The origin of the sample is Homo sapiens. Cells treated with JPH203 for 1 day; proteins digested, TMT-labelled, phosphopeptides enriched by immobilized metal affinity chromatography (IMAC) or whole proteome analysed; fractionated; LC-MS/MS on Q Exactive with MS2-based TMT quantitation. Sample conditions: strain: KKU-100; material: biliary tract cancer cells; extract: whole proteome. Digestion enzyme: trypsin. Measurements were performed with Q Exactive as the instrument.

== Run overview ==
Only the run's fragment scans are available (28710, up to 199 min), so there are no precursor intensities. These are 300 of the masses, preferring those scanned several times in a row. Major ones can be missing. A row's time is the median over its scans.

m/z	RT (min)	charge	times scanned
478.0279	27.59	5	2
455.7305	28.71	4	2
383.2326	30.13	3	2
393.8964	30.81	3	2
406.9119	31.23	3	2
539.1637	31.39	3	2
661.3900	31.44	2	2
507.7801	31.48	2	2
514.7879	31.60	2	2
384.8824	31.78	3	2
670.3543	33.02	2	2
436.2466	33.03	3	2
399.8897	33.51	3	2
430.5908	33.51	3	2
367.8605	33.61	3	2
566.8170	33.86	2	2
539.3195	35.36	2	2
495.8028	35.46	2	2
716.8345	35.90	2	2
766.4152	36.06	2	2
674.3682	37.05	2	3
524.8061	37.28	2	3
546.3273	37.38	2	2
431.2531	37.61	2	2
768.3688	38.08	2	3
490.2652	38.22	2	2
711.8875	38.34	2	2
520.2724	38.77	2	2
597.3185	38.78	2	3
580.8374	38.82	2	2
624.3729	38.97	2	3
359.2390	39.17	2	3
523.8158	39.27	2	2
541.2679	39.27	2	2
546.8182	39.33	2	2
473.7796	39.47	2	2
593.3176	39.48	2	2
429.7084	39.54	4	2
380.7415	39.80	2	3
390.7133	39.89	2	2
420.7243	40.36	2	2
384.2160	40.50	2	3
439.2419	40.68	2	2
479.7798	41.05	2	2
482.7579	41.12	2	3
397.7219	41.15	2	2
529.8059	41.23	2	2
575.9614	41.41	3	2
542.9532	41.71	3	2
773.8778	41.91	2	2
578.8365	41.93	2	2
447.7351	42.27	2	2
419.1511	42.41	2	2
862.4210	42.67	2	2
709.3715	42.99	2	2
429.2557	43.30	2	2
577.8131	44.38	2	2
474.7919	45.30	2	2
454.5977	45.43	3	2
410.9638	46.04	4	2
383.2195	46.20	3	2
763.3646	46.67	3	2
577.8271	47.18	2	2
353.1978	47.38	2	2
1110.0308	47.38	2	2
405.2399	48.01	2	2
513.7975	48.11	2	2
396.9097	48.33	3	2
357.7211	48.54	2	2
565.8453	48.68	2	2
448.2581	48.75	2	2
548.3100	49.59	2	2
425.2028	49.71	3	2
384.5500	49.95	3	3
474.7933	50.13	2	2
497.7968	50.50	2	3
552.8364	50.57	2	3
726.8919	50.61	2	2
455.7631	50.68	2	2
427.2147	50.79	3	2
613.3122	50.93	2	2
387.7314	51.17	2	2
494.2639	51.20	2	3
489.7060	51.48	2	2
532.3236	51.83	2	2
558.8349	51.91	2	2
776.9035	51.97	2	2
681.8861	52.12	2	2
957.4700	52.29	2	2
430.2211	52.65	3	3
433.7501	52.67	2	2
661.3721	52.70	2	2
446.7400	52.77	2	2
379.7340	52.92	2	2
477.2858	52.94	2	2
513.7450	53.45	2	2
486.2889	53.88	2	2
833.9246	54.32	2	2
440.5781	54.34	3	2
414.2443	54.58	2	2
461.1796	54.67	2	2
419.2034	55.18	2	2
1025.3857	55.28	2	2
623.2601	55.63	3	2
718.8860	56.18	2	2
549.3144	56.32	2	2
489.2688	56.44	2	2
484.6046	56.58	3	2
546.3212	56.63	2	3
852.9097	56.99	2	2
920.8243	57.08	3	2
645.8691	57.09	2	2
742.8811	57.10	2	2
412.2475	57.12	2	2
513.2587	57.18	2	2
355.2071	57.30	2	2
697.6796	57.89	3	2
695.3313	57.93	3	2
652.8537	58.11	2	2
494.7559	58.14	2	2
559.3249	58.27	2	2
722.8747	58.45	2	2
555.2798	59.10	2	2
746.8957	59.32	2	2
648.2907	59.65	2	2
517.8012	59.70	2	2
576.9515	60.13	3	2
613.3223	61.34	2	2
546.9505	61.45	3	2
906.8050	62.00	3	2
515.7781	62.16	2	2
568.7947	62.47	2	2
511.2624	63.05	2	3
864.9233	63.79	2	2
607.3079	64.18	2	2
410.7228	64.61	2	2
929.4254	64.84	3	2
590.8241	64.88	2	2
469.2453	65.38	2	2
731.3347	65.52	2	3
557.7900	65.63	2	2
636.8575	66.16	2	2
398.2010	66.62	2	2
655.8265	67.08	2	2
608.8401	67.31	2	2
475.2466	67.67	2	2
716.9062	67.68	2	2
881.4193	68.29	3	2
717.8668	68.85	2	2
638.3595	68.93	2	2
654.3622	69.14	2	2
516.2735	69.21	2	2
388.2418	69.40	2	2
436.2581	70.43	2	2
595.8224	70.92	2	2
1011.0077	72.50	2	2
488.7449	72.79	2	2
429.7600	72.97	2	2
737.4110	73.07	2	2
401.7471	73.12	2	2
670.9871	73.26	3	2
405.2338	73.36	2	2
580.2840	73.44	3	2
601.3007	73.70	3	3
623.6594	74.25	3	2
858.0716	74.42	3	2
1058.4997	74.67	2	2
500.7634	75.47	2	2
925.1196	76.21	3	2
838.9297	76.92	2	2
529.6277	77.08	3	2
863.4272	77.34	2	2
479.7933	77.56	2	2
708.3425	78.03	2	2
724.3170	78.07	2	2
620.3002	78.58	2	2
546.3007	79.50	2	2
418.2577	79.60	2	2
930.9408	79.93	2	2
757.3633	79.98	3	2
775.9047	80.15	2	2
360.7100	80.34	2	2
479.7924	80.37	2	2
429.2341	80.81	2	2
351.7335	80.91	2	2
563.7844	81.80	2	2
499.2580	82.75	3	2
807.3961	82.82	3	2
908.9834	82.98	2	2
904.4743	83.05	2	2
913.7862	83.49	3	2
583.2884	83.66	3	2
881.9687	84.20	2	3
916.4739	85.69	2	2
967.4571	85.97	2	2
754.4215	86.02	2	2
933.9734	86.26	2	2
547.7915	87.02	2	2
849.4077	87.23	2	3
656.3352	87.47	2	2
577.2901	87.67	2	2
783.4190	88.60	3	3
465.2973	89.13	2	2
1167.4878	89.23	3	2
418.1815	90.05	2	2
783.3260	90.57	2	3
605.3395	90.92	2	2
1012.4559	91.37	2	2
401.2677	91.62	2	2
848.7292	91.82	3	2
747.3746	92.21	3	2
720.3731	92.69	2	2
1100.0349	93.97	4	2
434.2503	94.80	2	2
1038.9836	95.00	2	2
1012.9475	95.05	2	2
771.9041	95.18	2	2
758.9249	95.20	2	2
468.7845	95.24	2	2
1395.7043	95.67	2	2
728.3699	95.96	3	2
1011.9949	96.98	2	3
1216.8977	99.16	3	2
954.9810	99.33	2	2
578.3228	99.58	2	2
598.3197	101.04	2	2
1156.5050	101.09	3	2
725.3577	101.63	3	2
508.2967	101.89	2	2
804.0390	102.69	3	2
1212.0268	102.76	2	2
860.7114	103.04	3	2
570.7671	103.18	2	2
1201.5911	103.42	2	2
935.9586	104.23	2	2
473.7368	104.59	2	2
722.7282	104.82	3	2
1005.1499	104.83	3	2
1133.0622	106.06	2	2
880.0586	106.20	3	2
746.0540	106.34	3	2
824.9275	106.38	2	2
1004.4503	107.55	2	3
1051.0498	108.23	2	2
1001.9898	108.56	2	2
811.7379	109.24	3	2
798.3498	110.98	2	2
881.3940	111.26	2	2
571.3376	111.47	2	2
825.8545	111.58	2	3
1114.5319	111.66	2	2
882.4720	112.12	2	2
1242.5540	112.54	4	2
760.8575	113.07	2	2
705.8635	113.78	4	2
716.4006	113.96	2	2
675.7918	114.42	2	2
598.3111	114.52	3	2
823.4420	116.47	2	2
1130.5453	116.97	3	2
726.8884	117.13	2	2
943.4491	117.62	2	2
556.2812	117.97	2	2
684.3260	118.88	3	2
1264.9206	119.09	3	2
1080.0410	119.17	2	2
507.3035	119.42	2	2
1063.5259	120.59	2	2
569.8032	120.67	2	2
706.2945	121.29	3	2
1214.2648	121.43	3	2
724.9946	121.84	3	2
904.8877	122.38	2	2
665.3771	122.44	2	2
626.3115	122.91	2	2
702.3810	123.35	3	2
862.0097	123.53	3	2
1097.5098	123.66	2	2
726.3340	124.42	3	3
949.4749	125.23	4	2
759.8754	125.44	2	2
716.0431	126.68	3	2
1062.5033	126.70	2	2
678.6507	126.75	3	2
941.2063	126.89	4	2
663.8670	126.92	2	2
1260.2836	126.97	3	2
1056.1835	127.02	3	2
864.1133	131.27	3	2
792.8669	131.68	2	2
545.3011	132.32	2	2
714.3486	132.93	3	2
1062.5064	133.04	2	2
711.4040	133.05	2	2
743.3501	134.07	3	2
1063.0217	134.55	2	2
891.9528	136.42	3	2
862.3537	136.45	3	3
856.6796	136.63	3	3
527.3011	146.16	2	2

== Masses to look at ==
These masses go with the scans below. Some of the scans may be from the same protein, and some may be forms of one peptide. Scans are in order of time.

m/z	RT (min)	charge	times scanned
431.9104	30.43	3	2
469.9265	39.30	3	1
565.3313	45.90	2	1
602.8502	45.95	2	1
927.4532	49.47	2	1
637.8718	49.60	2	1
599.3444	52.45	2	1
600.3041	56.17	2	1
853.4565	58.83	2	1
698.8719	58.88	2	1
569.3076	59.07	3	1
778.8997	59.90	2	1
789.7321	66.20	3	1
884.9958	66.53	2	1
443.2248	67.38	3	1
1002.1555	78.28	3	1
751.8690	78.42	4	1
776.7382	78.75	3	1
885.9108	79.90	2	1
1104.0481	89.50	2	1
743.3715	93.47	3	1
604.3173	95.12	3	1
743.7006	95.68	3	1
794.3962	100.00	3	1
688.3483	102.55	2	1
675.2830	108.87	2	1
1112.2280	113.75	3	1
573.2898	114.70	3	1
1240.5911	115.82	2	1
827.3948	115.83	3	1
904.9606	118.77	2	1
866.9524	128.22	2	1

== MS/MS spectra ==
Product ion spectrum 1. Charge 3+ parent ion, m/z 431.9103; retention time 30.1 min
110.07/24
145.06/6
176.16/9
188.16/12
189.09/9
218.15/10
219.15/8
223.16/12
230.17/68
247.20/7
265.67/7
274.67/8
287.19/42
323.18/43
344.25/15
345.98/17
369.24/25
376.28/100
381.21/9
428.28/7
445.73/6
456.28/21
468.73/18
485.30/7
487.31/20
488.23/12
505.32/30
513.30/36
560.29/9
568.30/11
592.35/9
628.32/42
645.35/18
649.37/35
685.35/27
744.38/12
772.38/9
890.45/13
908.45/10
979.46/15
Fragment matches:
376.28: y1 +K[TMT6plex]
505.32: y2 +E
592.35: y3 +S
649.37: y4 +G
908.45: y7 +SGD
265.67: b3(2+) +[TMT6plex]-RSG
645.35: b4 +D
323.18: b4(2+)
487.31: y2-H2O
456.28: b2-NH3
513.30: b3-NH3
628.32: b4-NH3
685.35: b5-NH3
772.38: b6-NH3
145.06: internal SG
230.17: intact tag
Suggested sequence: [TMT6plex]-RSGDGSEK[TMT6plex], 0.99

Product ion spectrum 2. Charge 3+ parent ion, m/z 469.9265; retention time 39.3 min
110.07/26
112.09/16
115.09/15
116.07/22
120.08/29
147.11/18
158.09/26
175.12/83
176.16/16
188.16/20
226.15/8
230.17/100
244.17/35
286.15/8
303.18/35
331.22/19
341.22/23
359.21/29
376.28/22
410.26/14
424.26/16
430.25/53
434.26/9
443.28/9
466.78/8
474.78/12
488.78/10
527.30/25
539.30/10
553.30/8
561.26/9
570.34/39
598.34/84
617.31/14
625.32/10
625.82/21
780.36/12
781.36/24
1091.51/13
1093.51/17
Fragment matches:
175.12: y1 +R
303.18: y2 +Q
561.26: y4 +EE
424.26: b3(2+) +[TMT6plex]-K[TMT6plex]ME
488.78: b4(2+) +E
553.30: b5(2+) +E
158.09: y1-NH3
286.15: y2-NH3
112.09: imm. R-NH3
230.17: intact tag
Suggested sequence: [TMT6plex]-K[TMT6plex]MEEEQR, 0.98

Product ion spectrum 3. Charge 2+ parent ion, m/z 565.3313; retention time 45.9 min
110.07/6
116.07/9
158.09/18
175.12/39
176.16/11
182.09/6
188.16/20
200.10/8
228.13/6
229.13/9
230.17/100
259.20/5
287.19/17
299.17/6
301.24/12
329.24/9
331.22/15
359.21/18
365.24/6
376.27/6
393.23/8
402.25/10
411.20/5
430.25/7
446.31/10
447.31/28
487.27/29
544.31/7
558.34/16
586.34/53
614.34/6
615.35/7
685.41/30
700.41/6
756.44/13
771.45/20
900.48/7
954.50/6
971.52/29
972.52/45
Fragment matches:
175.12: y1 +R
544.31: y5
700.41: y7 +GV
771.45: y8 +A
359.21: b1 +[TMT6plex]-E
430.25: b2 +A
487.27: b3 +G
586.34: b4 +V
685.41: b5 +V
756.44: b6 +A
158.09: y1-NH3
229.13: y2-NH3
331.22: a1
402.25: a2
558.34: a4
200.10: internal AQ
228.13: internal AGV
299.17: internal VAQ
230.17: intact tag
Suggested sequence: [TMT6plex]-EAGVVAQAR, 0.99

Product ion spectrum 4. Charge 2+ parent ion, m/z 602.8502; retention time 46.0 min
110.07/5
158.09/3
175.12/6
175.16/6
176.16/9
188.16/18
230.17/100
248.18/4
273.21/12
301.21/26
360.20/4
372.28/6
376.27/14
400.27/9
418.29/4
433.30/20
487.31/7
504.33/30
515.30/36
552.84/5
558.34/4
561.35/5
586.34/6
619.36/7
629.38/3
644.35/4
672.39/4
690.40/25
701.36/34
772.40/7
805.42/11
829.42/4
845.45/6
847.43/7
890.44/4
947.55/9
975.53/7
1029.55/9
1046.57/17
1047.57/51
Fragment matches:
376.27: y1 +K[TMT6plex]
433.30: y2 +G
561.35: y3 +Q
690.40: y4 +E
805.42: y5 +N[Deamidated]
301.21: b1 +[TMT6plex]-A
400.27: b2 +V
515.30: b3 +N[Deamidated]
644.35: b4 +E
772.40: b5 +Q
829.42: b6 +G
672.39: y4-H2O
273.21: a1
372.28: a2
487.31: a3
230.17: intact tag
Suggested sequence: [TMT6plex]-AVN[Deamidated]EQGK[TMT6plex], 0.99

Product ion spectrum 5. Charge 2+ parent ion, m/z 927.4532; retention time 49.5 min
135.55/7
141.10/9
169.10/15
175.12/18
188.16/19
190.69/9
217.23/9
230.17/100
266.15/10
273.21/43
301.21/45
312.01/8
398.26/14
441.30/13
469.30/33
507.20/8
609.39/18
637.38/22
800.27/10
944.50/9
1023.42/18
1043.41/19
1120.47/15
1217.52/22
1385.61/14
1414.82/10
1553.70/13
Fragment matches:
175.12: y1 +R
507.20: y4 +C[Carbamidomethyl]GD
1023.42: y10
1120.47: y11 +P
1217.52: y12 +P
1385.61: y14 +PA
1553.70: y16 +PA
301.21: b1 +[TMT6plex]-A
398.26: b2 +P
469.30: b3 +A
637.38: b5 +PA
273.21: a1
441.30: a3
609.39: a5
141.10: internal PA-CO
169.10: internal PA
266.15: internal PAP
230.17: intact tag
Suggested sequence: [TMT6plex]-APAPAPPPSGSTSC[Carbamidomethyl]GDR, 0.99

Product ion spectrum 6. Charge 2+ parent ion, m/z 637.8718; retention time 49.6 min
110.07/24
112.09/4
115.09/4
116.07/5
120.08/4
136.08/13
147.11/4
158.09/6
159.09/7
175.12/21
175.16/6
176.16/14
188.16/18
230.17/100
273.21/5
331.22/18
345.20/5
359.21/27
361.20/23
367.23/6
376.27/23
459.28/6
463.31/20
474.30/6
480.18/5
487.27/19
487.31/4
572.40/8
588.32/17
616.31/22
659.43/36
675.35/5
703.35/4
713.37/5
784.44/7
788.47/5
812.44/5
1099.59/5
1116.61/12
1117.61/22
Fragment matches:
376.27: y1 +K[TMT6plex]
463.31: y2 +S
659.43: y4 +PV
788.47: y5 +E
359.21: b1 +[TMT6plex]-E
487.27: b2 +Q
616.31: b3 +E
713.37: b4 +P
812.44: b5 +V
331.22: a1
459.28: a2
588.32: a3
784.44: a5
230.17: intact tag
Suggested sequence: [TMT6plex]-EQEPVSK[TMT6plex], 0.99

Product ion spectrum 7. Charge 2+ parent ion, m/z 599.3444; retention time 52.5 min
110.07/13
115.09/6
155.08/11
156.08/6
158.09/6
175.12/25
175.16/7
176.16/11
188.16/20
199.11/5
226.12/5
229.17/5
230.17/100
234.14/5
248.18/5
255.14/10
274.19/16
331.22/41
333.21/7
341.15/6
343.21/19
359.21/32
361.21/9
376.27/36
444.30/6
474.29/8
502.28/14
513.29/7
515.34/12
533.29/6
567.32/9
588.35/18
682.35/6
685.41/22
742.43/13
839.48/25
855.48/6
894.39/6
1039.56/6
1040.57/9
Fragment matches:
376.27: y1 +K[TMT6plex]
588.35: y3 +PD
685.41: y4 +P
343.21: y4(2+)
742.43: y5 +G
839.48: y6 +P
359.21: b1 +[TMT6plex]-E
513.29: b3 +PG
331.22: a1
230.17: intact tag
Suggested sequence: [TMT6plex]-EPGPPDK[TMT6plex], 0.90

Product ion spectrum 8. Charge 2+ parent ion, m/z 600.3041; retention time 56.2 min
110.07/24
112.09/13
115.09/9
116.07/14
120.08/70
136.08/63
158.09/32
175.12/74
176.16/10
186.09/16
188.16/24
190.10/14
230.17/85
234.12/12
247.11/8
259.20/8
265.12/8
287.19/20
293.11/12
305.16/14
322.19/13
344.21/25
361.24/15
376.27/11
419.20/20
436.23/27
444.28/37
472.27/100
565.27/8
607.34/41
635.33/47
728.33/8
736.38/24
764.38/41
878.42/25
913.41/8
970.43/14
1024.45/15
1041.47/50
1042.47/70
Fragment matches:
175.12: y1 +R
322.19: y2 +F
436.23: y3 +N
565.27: y4 +E
728.33: y5 +Y
913.41: y7 +GQ
287.19: b1 +[TMT6plex]-G
344.21: b2 +G
472.27: b3 +Q
635.33: b4 +Y
764.38: b5 +E
878.42: b6 +N
158.09: y1-NH3
305.16: y2-NH3
419.20: y3-NH3
259.20: a1
444.28: a3
607.34: a4
736.38: a5
186.09: internal GQ
265.12: internal YE-CO
293.11: internal YE
112.09: imm. R-NH3
120.08: imm. F
136.08: imm. Y
230.17: intact tag
Suggested sequence: [TMT6plex]-GGQYENFR, 0.99

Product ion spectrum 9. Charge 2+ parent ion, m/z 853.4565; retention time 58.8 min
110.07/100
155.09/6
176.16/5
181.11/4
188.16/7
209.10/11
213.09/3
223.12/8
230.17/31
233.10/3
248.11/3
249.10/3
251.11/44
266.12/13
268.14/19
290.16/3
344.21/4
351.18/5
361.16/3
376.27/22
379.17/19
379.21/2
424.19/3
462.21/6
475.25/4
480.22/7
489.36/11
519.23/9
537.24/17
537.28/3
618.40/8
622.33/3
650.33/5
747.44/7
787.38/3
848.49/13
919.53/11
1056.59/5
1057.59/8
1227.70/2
Fragment matches:
376.27: y1 +K[TMT6plex]
489.36: y2 +L
618.40: y3 +E
747.44: y4 +E
848.49: y5 +T
919.53: y6 +A
1056.59: y7 +H
251.11: b2 +[Acetyl]-AH
379.17: b3 +Q
480.22: b4 +T
537.24: b5 +G
650.33: b6 +I
787.38: b7 +H
233.10: b2-H2O
361.16: b3-H2O
462.21: b4-H2O
519.23: b5-H2O
223.12: a2
351.18: a3
622.33: a6
181.11: internal HA-CO
209.10: internal HA
266.12: internal HQ
379.21: internal GIHA
424.19: internal HQTG
110.07: imm. H
230.17: intact tag
Suggested sequence: [Acetyl]-AHQTGIHATEELK[TMT6plex], 0.99

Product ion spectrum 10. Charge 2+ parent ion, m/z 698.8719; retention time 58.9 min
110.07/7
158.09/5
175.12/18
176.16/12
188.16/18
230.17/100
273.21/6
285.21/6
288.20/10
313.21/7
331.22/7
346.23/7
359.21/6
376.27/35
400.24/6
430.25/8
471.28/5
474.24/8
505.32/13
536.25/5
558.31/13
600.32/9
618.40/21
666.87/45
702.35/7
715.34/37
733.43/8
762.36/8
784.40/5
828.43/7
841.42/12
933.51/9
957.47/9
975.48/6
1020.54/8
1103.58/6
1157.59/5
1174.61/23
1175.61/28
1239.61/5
Fragment matches:
376.27: y1 +K[TMT6plex]
505.32: y2 +E
618.40: y3 +I
733.43: y4 +D
933.51: y6 +AE
1020.54: y7 +S
400.24: b2-CH4SO
471.28: b3-CH4SO
600.32: b4-CH4SO
715.34: b5-CH4SO
828.43: b6-CH4SO
957.47: b7-CH4SO
666.87: p-CH4SO(2+)
230.17: intact tag
Suggested sequence: [TMT6plex]-M[Oxidation]SAEDIEK[TMT6plex], 0.95

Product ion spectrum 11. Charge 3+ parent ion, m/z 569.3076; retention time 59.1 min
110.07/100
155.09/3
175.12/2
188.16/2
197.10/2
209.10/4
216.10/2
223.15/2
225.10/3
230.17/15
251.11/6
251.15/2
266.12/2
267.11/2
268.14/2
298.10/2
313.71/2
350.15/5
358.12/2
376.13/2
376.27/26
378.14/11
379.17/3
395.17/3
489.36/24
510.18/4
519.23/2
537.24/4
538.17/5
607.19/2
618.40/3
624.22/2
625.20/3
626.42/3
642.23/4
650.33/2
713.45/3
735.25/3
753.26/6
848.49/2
Same neutral mass as scan 9, in a different charge state and at about the same time. The peaks in common include scan 9's b2, b3, b5, b6, y1, y2, y3 and y5.
Fragment matches:
376.27: y1 +K[TMT6plex]
489.36: y2 +L
618.40: y3 +E
848.49: y5 +TE
251.11: b2 +[Acetyl]-AH
379.17: b3 +Q
537.24: b5 +TG
650.33: b6 +I
519.23: b5-H2O
209.10: internal HA
223.15: internal IH-CO
251.15: internal IH
266.12: internal HQ
110.07: imm. H
230.17: intact tag
Suggested sequence: [Acetyl]-AHQTGIHATEELK[TMT6plex], 0.99

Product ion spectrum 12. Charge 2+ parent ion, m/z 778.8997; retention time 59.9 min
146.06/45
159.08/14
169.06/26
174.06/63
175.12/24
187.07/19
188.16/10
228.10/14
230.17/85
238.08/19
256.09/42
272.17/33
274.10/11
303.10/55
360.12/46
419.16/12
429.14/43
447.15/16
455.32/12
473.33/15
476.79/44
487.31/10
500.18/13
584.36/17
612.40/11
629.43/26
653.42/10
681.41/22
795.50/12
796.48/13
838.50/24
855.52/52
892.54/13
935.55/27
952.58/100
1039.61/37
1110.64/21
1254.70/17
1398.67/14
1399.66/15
Fragment matches:
175.12: y1 +R
272.17: y2 +P
629.43: y3 +K[TMT6plex]
855.52: y5 +PE
952.58: y6 +P
476.79: y6(2+)
1039.61: y7 +S
1110.64: y8 +A
1254.70: y10 +GS
174.06: b1 +[Acetyl]-M
303.10: b2 +E
360.12: b3 +G
447.15: b4 +S
612.40: y3-NH3
838.50: y5-NH3
935.55: y6-NH3
429.14: b4-H2O
500.18: b5-H2O
146.06: a1
419.16: a4
159.08: internal SA
169.06: internal EG-H2O
187.07: internal EG
256.09: internal EGS-H2O
274.10: internal EGS
455.32: internal K[TMT6plex]P
487.31: internal EK[TMT6plex]
584.36: internal PEK[TMT6plex]
681.41: internal PPEK[TMT6plex]
230.17: intact tag
Suggested sequence: [Acetyl]-MEGSASPPEK[TMT6plex]PR, 0.99

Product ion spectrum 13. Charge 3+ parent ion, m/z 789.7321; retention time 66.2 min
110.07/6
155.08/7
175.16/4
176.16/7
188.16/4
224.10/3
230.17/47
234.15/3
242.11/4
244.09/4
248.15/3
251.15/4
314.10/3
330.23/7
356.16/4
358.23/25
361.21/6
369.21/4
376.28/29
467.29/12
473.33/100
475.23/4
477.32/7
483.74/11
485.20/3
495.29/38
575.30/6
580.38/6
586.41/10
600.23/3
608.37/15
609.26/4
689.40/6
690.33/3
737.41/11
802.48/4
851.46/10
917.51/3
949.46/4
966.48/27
Fragment matches:
376.28: y1 +K[TMT6plex]
473.33: y2 +P
586.41: y3 +I
802.48: y5 +TD
917.51: y6 +D
358.23: b1 +[TMT6plex]-Q
495.29: b2 +H
248.15: b2(2+)
608.37: b3 +L
737.41: b4 +E
369.21: b4(2+)
851.46: b5 +N
966.48: b6 +D
483.74: b6(2+)
949.46: b6-NH3
475.23: b6-NH3(2+)
330.23: a1
467.29: a2
580.38: a3
155.08: internal PG
224.10: internal PGS-H2O
242.11: internal PGS
244.09: internal EN
251.15: internal HL
356.16: internal PGSN
485.20: internal PGSNE
600.23: internal PGSNED
110.07: imm. H
230.17: intact tag
Suggested sequence: [TMT6plex]-QHLENDPGSNEDTDIPK[TMT6plex], 0.99

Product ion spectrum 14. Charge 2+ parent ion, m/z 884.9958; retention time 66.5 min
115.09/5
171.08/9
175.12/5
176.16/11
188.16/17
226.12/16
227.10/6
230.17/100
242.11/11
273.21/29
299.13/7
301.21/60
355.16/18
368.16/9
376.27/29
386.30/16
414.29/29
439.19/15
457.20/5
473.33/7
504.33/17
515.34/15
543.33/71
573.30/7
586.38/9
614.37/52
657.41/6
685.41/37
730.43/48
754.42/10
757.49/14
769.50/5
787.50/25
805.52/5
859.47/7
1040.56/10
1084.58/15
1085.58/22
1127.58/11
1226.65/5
Fragment matches:
376.27: y1 +K[TMT6plex]
504.33: y2 +Q
730.43: y4 +PE
859.47: y5 +E
1084.58: y7 +PQ
1226.65: y9 +AA
301.21: b1 +[TMT6plex]-A
414.29: b2 +I
543.33: b3 +E
614.37: b4 +A
685.41: b5 +A
273.21: a1
386.30: a2
515.34: a3
586.38: a4
657.41: a5
226.12: internal PQ
227.10: internal EP
355.16: internal PQE
230.17: intact tag
Suggested sequence: [TMT6plex]-AIEAAPQEPEQK[TMT6plex], 0.99

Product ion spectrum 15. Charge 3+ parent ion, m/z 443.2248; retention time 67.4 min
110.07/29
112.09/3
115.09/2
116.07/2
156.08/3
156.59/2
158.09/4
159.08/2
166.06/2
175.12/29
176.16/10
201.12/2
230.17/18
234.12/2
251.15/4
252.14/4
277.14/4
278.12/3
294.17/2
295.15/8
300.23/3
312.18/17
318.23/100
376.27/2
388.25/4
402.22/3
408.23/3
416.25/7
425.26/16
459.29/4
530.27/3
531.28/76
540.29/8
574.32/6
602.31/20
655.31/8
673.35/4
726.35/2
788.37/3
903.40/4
Fragment matches:
175.12: y1 +R
312.18: y2 +H
156.59: y2(2+)
425.26: y3 +I
540.29: y4 +D
655.31: y5 +D
726.35: y6 +A
416.25: b1 +[TMT6plex]-W
531.28: b2 +D
602.31: b3 +A
673.35: b4 +A
788.37: b5 +D
903.40: b6 +D
158.09: y1-NH3
294.17: y2-H2O
295.15: y2-NH3
408.23: y3-NH3
388.25: a1
574.32: a3
251.15: internal IH
110.07: imm. H
112.09: imm. R-NH3
230.17: intact tag
Suggested sequence: [TMT6plex]-WDAADDIHR, 0.99

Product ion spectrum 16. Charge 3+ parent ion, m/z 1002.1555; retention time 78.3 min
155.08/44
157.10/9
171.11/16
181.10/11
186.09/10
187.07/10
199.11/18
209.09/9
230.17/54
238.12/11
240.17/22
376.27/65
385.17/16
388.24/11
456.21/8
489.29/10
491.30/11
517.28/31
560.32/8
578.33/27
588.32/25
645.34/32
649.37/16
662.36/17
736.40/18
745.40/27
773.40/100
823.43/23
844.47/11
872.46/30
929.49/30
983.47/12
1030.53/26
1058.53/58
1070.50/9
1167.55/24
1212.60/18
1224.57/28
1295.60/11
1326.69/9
Fragment matches:
376.27: y1 +K[TMT6plex]
491.30: y2 +D
578.33: y3 +S
649.37: y4 +A
736.40: y5 +S
823.43: y6 +S
983.47: y7 +C[Carbamidomethyl]
1070.50: y8 +S
1167.55: y9 +P
1224.57: y10 +G
1295.60: y11 +A
388.24: b2 +[TMT6plex]-GT
517.28: b3 +E
588.32: b4 +A
645.34: b5 +G
773.40: b6 +Q
872.46: b7 +V
929.49: b8 +G
1058.53: b9 +E
1212.60: b11 +PG
560.32: y3-H2O
489.29: a3
745.40: a6
844.47: a7
1030.53: a9
155.08: internal PG
157.10: internal VG
171.11: internal GI
181.10: internal PT-H2O
186.09: internal GQ
187.07: internal GE
199.11: internal PT
385.17: internal PTGE
456.21: internal PTGEA
230.17: intact tag
Suggested sequence: [TMT6plex]-GTEAGQVGEPGIPTGEAGPSC[Carbamidomethyl]SSASDK[TMT6plex], 0.99

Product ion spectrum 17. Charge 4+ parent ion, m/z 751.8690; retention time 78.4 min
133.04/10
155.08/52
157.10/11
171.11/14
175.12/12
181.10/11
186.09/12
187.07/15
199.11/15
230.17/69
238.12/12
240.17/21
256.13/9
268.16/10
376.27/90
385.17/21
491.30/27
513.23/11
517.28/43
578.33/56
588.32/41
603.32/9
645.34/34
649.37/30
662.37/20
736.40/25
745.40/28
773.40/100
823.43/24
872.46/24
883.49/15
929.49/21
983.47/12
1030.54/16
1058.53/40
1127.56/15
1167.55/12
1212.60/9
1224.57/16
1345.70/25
The same neutral mass as scan 16, in a different charge state and at about the same time. The peaks in common include scan 16's y2, y3, y4, y5, y6, y7, y9 and y10.
Fragment matches:
376.27: y1 +K[TMT6plex]
491.30: y2 +D
578.33: y3 +S
649.37: y4 +A
736.40: y5 +S
823.43: y6 +S
983.47: y7 +C[Carbamidomethyl]
1167.55: y9 +PS
1224.57: y10 +G
517.28: b3 +[TMT6plex]-GTE
588.32: b4 +A
645.34: b5 +G
773.40: b6 +Q
872.46: b7 +V
929.49: b8 +G
1058.53: b9 +E
1212.60: b11 +PG
745.40: a6
155.08: internal PG
157.10: internal VG
171.11: internal GI
181.10: internal PT-H2O
186.09: internal GQ
187.07: internal GE
199.11: internal PT
238.12: internal PTG-H2O
256.13: internal PTG
268.16: internal PGI
385.17: internal PTGE
513.23: internal PTGEAG
133.04: imm. C(cam)
230.17: intact tag
Suggested sequence: [TMT6plex]-GTEAGQVGEPGIPTGEAGPSC[Carbamidomethyl]SSASDK[TMT6plex], 0.99

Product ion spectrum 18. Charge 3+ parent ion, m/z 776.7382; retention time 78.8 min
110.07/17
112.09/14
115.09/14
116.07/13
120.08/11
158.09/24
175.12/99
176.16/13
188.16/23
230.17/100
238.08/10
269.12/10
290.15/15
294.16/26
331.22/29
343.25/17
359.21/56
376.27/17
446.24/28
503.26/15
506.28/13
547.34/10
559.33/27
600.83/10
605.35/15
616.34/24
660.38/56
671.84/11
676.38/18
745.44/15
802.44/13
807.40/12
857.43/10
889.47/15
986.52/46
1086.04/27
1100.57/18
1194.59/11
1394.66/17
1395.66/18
Fragment matches:
175.12: y1 +R
503.26: y4 +AQE
616.34: y5 +L
802.44: y7 +SV
889.47: y8 +S
986.52: y9 +P
1100.57: y10 +N
359.21: b1 +[TMT6plex]-E
446.24: b2 +S
559.33: b3 +L
660.38: b4 +T
671.84: b10(2+)
807.40: b13(2+) +PSS
158.09: y1-NH3
331.22: a1
112.09: imm. R-NH3
230.17: intact tag
Suggested sequence: [TMT6plex]-ESLTPGREENPSSVLAQER, 0.99

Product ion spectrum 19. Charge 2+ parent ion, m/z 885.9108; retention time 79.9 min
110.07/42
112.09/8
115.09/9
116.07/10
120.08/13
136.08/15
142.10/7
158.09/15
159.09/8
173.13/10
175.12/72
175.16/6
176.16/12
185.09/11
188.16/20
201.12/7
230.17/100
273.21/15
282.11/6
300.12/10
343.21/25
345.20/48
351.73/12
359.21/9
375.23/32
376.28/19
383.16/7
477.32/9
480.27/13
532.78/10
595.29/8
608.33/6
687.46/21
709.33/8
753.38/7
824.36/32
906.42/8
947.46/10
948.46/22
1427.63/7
Fragment matches:
175.12: y1 +R
375.23: y3 +TV
947.46: y8
345.20: b1 +[TMT6plex]-D
595.29: b3 +YS
709.33: b4 +N
824.36: b5 +D
158.09: y1-NH3
480.27: a2
282.11: internal PSD-H2O
300.12: internal PSD
112.09: imm. R-NH3
136.08: imm. Y
159.09: imm. W
230.17: intact tag
Suggested sequence: [TMT6plex]-DYSNDWSPSDTVR, 0.99

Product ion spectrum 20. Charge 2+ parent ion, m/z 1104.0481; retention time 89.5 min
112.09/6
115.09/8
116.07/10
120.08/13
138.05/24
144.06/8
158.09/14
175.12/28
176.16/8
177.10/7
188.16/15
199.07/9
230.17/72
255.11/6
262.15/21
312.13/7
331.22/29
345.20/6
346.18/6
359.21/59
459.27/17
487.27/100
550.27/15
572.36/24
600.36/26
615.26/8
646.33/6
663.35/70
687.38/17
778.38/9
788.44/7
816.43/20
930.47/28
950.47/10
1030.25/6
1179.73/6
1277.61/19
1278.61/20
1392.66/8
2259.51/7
Fragment matches:
175.12: y1 +R
346.18: y3 +GN
550.27: y5 +GF
663.35: y6 +I
778.38: y7 +D
950.47: y9 +AT
1277.61: y12 +PTE
359.21: b1 +[TMT6plex]-E
487.27: b2 +Q
600.36: b3 +I
687.38: b4 +S
816.43: b5 +E
930.47: b6 +N
158.09: y1-NH3
646.33: y6-NH3
331.22: a1
459.27: a2
572.36: a3
788.44: a5
615.26: internal PTEATD
112.09: imm. R-NH3
120.08: imm. F
230.17: intact tag
1278.61: y12 M+1
Suggested sequence: [TMT6plex]-EQISENPTEATDIGFGNR, 0.99

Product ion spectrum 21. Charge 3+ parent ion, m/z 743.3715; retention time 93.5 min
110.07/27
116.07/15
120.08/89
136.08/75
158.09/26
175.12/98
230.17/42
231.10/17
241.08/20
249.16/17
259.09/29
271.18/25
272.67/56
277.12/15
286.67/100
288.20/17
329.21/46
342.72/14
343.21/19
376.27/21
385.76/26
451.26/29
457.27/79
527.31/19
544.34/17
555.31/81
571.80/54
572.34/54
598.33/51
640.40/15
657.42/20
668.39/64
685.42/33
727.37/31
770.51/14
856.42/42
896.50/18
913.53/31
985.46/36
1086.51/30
Fragment matches:
175.12: y1 +R
288.20: y2 +L
451.26: y3 +Y
598.33: y4 +F
727.37: y5 +E
856.42: y6 +E
985.46: y7 +E
1086.51: y8 +T
572.34: b3 +[TMT6plex]-RGE
286.67: b3(2+)
685.42: b4 +I
343.21: b4(2+)
913.53: b6 +ID
457.27: b6(2+)
571.80: b8(2+) +ND
158.09: y1-NH3
271.18: y2-NH3
555.31: b3-NH3
668.39: b4-NH3
896.50: b6-NH3
544.34: a3
657.42: a4
231.10: internal TE
241.08: internal EE-H2O
259.09: internal EE
277.12: internal EF
120.08: imm. F
136.08: imm. Y
230.17: intact tag
Suggested sequence: [TMT6plex]-RGEIIDNDTEEEFYLR, 0.99

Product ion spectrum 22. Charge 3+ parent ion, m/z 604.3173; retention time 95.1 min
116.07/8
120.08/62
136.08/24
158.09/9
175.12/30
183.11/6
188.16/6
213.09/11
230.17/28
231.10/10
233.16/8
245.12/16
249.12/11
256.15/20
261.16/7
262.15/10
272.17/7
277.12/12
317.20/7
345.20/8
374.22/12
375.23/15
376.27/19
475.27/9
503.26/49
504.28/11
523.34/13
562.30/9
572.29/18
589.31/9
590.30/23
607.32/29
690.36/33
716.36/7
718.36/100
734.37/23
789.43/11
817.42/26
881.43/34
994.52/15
Fragment matches:
175.12: y1 +R
262.15: y2 +S
375.23: y3 +I
504.28: y4 +E
734.37: y6 +ET
881.43: y7 +F
994.52: y8 +L
317.20: b1 +[TMT6plex]-S
374.22: b2 +G
503.26: b3 +E
590.30: b4 +S
718.36: b5 +Q
817.42: b6 +V
158.09: y1-NH3
245.12: y2-NH3
716.36: y6-H2O
572.29: b4-H2O
475.27: a3
562.30: a4
690.36: a5
789.43: a6
213.09: internal ET-H2O
231.10: internal ET
233.16: internal LF-CO
249.12: internal FE-CO
261.16: internal LF
277.12: internal FE
120.08: imm. F
230.17: intact tag
Suggested sequence: [TMT6plex]-SGESQVLFETEISR, 0.99

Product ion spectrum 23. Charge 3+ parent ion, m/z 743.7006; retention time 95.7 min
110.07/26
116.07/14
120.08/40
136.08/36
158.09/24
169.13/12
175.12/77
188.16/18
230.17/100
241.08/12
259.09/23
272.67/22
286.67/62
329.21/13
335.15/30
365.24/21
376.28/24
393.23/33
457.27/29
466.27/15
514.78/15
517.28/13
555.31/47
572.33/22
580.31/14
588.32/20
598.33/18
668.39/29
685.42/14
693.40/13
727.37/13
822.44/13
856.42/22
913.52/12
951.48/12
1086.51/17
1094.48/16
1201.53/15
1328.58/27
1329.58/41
Against scan 21, the neutral mass is about 0.99 Da heavier. The peaks in common include scan 21's b4, b6, b6(2+), y1, y4, y5, y6 and y8.
Fragment matches:
175.12: y1 +R
598.33: y4 +FYL
727.37: y5 +E
856.42: y6 +E
1086.51: y8 +TE
1201.53: y9 +D
572.33: b3 +[TMT6plex]-RGE
286.67: b3(2+)
685.42: b4 +I
913.52: b6 +ID
457.27: b6(2+)
514.78: b7(2+) +N[Deamidated]
158.09: y1-NH3
555.31: b3-NH3
668.39: b4-NH3
241.08: internal EE-H2O
259.09: internal EE
120.08: imm. F
136.08: imm. Y
230.17: intact tag
Suggested sequence: [TMT6plex]-RGEIIDN[Deamidated]DTEEEFYLR, 0.99

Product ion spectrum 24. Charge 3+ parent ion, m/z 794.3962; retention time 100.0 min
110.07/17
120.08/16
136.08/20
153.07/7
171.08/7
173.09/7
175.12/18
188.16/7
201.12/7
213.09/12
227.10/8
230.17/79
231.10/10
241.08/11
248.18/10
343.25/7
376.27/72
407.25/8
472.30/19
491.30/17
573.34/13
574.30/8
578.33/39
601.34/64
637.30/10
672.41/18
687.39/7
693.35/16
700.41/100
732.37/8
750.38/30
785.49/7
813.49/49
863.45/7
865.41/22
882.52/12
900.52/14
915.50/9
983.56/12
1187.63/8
Fragment matches:
376.27: y1 +K[TMT6plex]
491.30: y2 +D
578.33: y3 +S
750.38: y5 +GN[Deamidated]
865.41: y6 +N[Deamidated]
343.25: b1 +[TMT6plex]-L
472.30: b2 +E
601.34: b3 +E
700.41: b4 +V
813.49: b5 +L
900.52: b6 +S
1187.63: b9 +TEG
732.37: y5-H2O
882.52: b6-H2O
983.56: b7-H2O
573.34: a3
672.41: a4
785.49: a5
201.12: internal LS
213.09: internal TE-H2O
231.10: internal TE
230.17: intact tag
Suggested sequence: [TMT6plex]-LEEVLSTEGAEEN[Deamidated]GN[Deamidated]SDK[TMT6plex], 0.85

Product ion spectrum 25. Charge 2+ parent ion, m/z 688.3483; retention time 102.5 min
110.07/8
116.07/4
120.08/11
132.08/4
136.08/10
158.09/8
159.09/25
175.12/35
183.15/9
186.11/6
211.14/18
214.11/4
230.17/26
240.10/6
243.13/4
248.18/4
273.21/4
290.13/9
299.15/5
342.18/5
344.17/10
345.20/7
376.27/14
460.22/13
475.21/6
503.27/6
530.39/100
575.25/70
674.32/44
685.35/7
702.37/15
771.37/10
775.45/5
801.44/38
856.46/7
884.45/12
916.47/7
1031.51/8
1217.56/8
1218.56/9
Fragment matches:
175.12: y1 +R
702.37: y5
801.44: y6 +V
916.47: y7 +D
345.20: b1 +[TMT6plex]-D
460.22: b2 +D
575.25: b3 +D
674.32: b4 +V
771.37: b5 +P
884.45: b6 +L
158.09: y1-NH3
344.17: y2-NH3
475.21: y3-NH3
685.35: y5-NH3
856.46: a6
183.15: internal PL-CO
211.14: internal PL
342.18: internal PLM
159.09: imm. W
230.17: intact tag
Suggested sequence: [TMT6plex]-DDDVPLMWR, 0.99

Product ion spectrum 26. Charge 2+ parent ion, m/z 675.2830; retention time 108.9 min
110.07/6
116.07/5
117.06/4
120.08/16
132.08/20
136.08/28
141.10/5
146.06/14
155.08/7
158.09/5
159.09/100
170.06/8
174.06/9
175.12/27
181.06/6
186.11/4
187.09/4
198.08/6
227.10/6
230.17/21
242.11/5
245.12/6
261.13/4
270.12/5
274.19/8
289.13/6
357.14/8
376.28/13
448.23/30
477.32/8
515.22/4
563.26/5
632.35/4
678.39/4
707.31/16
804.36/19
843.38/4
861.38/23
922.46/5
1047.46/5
Fragment matches:
175.12: y1 +R
448.23: y3 +WS
563.26: y4 +D
707.31: y6 +GS
804.36: y7 +P
861.38: y8 +G
1047.46: y9 +W
174.06: b1 +[Acetyl]-M
158.09: y1-NH3
245.12: y2-NH3
843.38: y8-H2O
515.22: y9-H2O(2+)
146.06: a1
155.08: internal GP
242.11: internal PGS
357.14: internal PGSD
159.09: imm. W
Suggested sequence: [Acetyl]-MEWGPGSDWSR, 0.99

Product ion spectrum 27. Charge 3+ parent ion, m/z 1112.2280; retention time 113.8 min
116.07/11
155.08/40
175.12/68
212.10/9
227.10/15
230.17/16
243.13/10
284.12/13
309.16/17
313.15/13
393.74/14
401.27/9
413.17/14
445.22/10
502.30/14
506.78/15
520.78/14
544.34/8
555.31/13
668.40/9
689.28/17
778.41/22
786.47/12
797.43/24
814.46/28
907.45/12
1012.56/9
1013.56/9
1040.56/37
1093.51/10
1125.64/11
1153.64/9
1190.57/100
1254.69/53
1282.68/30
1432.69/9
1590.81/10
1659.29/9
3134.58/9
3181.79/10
Fragment matches:
175.12: y1 +R
502.30: y4 +IVD
778.41: y6 +FE
907.45: y7 +E
1093.51: y9 +GE
1190.57: y10 +P
1432.69: y12 +LE
814.46: b5
1040.56: b7 +PE
520.78: b7(2+)
1153.64: b8 +L
1282.68: b9 +E
445.22: y7-H2O(2+)
555.31: b3-NH3
668.40: b4-NH3
797.43: b5-NH3
544.34: a3
786.47: a5
1012.56: a7
1125.64: a8
1254.69: a9
155.08: internal PG
212.10: internal GPG
227.10: internal EP
243.13: internal EL
284.12: internal EPG
309.16: internal PGPG
313.15: internal PGSA
413.17: internal EPGE
689.28: internal PGEEFE
230.17: intact tag
1013.56: a7 M+1
Suggested sequence: [TMT6plex]-GRELEPELEPGPGPGSALEPGEEFEIVDR, 0.90

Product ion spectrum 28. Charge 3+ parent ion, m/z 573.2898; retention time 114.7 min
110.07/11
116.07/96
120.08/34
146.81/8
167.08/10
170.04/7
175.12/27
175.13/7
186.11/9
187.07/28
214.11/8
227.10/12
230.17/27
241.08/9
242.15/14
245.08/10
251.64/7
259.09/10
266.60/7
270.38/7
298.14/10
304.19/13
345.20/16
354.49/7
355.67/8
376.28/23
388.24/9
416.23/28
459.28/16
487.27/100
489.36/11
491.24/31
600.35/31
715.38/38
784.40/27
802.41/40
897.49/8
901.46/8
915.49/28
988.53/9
Fragment matches:
116.07: y1 +P
345.20: b1 +[TMT6plex]-D
416.23: b2 +A
487.27: b3 +A
600.35: b4 +I
715.38: b5 +N[Deamidated]
802.41: b6 +S
915.49: b7 +L
227.10: y2-H2O
784.40: b6-H2O
897.49: b7-H2O
388.24: a2
459.28: a3
187.07: internal GE
241.08: internal EE-H2O
242.15: internal LQ
259.09: internal EE
230.17: intact tag
Suggested sequence: [TMT6plex]-DAAIN[Deamidated]SLLQMGEEP, 0.99

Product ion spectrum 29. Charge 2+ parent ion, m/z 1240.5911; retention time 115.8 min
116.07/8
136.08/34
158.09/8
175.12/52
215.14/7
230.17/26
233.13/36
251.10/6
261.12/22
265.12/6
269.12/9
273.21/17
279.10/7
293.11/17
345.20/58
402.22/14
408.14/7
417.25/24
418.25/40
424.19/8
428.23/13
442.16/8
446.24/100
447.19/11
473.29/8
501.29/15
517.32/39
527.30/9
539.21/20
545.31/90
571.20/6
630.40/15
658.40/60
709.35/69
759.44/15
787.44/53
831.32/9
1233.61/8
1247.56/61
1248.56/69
Fragment matches:
175.12: y1 +R
417.25: y3 +IE
709.35: y5 +YE
1247.56: y9
345.20: b1 +[TMT6plex]-D
446.24: b2 +T
545.31: b3 +V
658.40: b4 +L
787.44: b5 +E
1233.61: b9
158.09: y1-NH3
428.23: b2-H2O
527.30: b3-H2O
418.25: a2
517.32: a3
630.40: a4
759.44: a5
233.13: internal PY-CO
251.10: internal YD-CO
261.12: internal PY
265.12: internal YE-CO
279.10: internal YD
293.11: internal YE
408.14: internal DYE
424.19: internal PYY
442.16: internal YYD
447.19: internal PYAD
539.21: internal DPYY
571.20: internal YDYE
831.32: internal PYYDYE
136.08: imm. Y
230.17: intact tag
1248.56: y9 M+1
Suggested sequence: [TMT6plex]-DTVLEPYADPYYDYEIER, 0.99

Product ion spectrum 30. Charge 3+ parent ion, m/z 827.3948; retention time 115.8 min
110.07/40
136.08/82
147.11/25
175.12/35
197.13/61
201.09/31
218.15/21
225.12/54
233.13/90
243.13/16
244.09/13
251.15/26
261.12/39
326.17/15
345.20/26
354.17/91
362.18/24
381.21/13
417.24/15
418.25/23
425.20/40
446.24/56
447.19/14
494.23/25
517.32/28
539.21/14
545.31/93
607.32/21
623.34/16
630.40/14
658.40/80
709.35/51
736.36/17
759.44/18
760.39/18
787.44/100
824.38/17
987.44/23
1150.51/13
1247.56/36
Same neutral mass as scan 29, at another charge and at about the same time. The peaks in common include scan 29's b2, b3, b4, b5, y1, y3, y5 and y9.
Fragment matches:
175.12: y1 +R
417.24: y3 +IE
709.35: y5 +YE
824.38: y6 +D
987.44: y7 +Y
1150.51: y8 +Y
1247.56: y9 +P
345.20: b1 +[TMT6plex]-D
446.24: b2 +T
545.31: b3 +V
658.40: b4 +L
787.44: b5 +E
418.25: a2
517.32: a3
630.40: a4
759.44: a5
225.12: internal LE-H2O
233.13: internal PY-CO
243.13: internal LE
261.12: internal PY
447.19: internal PYAD
539.21: internal DPYY
136.08: imm. Y
Suggested sequence: [TMT6plex]-DTVLEPYADPYYDYEIER, 0.99

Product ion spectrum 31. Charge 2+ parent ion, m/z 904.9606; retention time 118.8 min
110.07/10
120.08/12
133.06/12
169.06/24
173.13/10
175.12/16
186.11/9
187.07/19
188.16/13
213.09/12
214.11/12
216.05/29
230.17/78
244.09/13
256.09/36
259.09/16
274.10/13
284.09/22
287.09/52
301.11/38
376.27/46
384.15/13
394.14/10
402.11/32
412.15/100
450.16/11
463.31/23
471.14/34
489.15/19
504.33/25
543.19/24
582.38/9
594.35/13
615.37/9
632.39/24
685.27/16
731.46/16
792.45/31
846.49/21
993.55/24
Fragment matches: -
Suggested sequence: not identified

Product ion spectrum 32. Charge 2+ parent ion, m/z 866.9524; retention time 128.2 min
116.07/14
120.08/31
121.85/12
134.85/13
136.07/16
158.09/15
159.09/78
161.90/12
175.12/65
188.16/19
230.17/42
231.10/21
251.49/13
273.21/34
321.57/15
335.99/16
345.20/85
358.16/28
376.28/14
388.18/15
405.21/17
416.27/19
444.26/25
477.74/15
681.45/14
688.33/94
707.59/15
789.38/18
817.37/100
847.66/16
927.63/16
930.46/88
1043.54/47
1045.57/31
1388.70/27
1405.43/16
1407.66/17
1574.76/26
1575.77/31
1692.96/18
Fragment matches:
175.12: y1 +R
405.21: y3 +TE
1045.57: y8
1388.70: y11 +VED
345.20: b1 +[TMT6plex]-D
444.26: b2 +V
688.33: b4 +ED
817.37: b5 +E
930.46: b6 +I
1043.54: b7 +L
158.09: y1-NH3
388.18: y3-NH3
416.27: a2
789.38: a5
231.10: internal TE
358.16: internal DEI
159.09: imm. W
230.17: intact tag
Suggested sequence: [TMT6plex]-DVEDEILWVTER, 0.99

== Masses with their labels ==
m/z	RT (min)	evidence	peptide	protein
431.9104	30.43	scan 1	[TMT6plex]-RSGDGSEK[TMT6plex]	SCAF1
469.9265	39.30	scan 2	[TMT6plex]-K[TMT6plex]MEEEQR	TRIR
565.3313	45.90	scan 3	[TMT6plex]-EAGVVAQAR	NUDT12
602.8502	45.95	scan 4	[TMT6plex]-AVN[Deamidated]EQGK[TMT6plex]	PTGES2
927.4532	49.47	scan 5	[TMT6plex]-APAPAPPPSGSTSC[Carbamidomethyl]GDR	SCAF1
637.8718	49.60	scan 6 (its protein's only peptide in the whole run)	[TMT6plex]-EQEPVSK[TMT6plex]	ZNF280D (rests on one peptide)
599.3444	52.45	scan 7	[TMT6plex]-EPGPPDK[TMT6plex]	SCAF1
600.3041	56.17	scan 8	[TMT6plex]-GGQYENFR	ZC3H18
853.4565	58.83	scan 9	[Acetyl]-AHQTGIHATEELK[TMT6plex]	TWF2
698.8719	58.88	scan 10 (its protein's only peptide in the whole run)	[TMT6plex]-M[Oxidation]SAEDIEK[TMT6plex]	MCTS1 (or a close relative) (rests on one peptide)
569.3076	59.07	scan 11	[Acetyl]-AHQTGIHATEELK[TMT6plex]	TWF2
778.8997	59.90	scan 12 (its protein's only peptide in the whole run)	[Acetyl]-MEGSASPPEK[TMT6plex]PR	SLC46A1 (rests on one peptide)
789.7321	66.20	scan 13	[TMT6plex]-QHLENDPGSNEDTDIPK[TMT6plex]	TXNL1
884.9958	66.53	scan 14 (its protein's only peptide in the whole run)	[TMT6plex]-AIEAAPQEPEQK[TMT6plex]	FLYWCH2 (rests on one peptide)
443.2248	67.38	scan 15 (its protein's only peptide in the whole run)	[TMT6plex]-WDAADDIHR	SRA1 (rests on one peptide)
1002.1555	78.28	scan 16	[TMT6plex]-GTEAGQVGEPGIPTGEAGPSC[Carbamidomethyl]SSASDK[TMT6plex]	PPM1G
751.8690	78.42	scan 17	[TMT6plex]-GTEAGQVGEPGIPTGEAGPSC[Carbamidomethyl]SSASDK[TMT6plex]	PPM1G
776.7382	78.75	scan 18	[TMT6plex]-ESLTPGREENPSSVLAQER	NR3C1
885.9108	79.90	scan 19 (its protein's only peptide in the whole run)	[TMT6plex]-DYSNDWSPSDTVR	VIPAS39 (rests on one peptide)
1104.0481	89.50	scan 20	[TMT6plex]-EQISENPTEATDIGFGNR	PTPN12
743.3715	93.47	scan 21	[TMT6plex]-RGEIIDNDTEEEFYLR	CTNNBL1
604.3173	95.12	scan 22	[TMT6plex]-SGESQVLFETEISR	HSPA13
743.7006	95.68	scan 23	[TMT6plex]-RGEIIDN[Deamidated]DTEEEFYLR	CTNNBL1
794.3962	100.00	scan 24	[TMT6plex]-LEEVLSTEGAEEN[Deamidated]GN[Deamidated]SDK[TMT6plex]	PPM1G
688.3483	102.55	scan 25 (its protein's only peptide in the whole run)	[TMT6plex]-DDDVPLMWR	PAPSS1 (rests on one peptide)
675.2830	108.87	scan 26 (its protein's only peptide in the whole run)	[Acetyl]-MEWGPGSDWSR	C1orf122 (rests on one peptide)
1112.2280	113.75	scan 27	[TMT6plex]-GRELEPELEPGPGPGSALEPGEEFEIVDR	RUFY1
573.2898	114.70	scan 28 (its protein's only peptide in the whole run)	[TMT6plex]-DAAIN[Deamidated]SLLQMGEEP	TOLLIP (rests on one peptide)
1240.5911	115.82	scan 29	[TMT6plex]-DTVLEPYADPYYDYEIER	ZC3H18
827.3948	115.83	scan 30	[TMT6plex]-DTVLEPYADPYYDYEIER	ZC3H18
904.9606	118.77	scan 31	no label	-
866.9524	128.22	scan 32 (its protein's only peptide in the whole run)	[TMT6plex]-DVEDEILWVTER	SPTBN2 (rests on one peptide)

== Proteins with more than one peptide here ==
- Scans 1, 5 and 7: 3 peptides of Splicing factor, arginine/serine-rich 19 (SCAF1, Q9H7N4). These scans cover residues 654-678 and 1296-1302 of its 1312 residues.
- Scans 8, 29 and 30: 2 peptides of Zinc finger CCCH domain-containing protein 18 (ZC3H18, Q86VM9). These scans cover residues 361-378 and 382-389 of its 953 residues.
- Scans 16, 17 and 24: 2 peptides of Protein phosphatase 1G (PPM1G, O15355). These scans cover residues 221-247 and 522-539 of its 546 residues.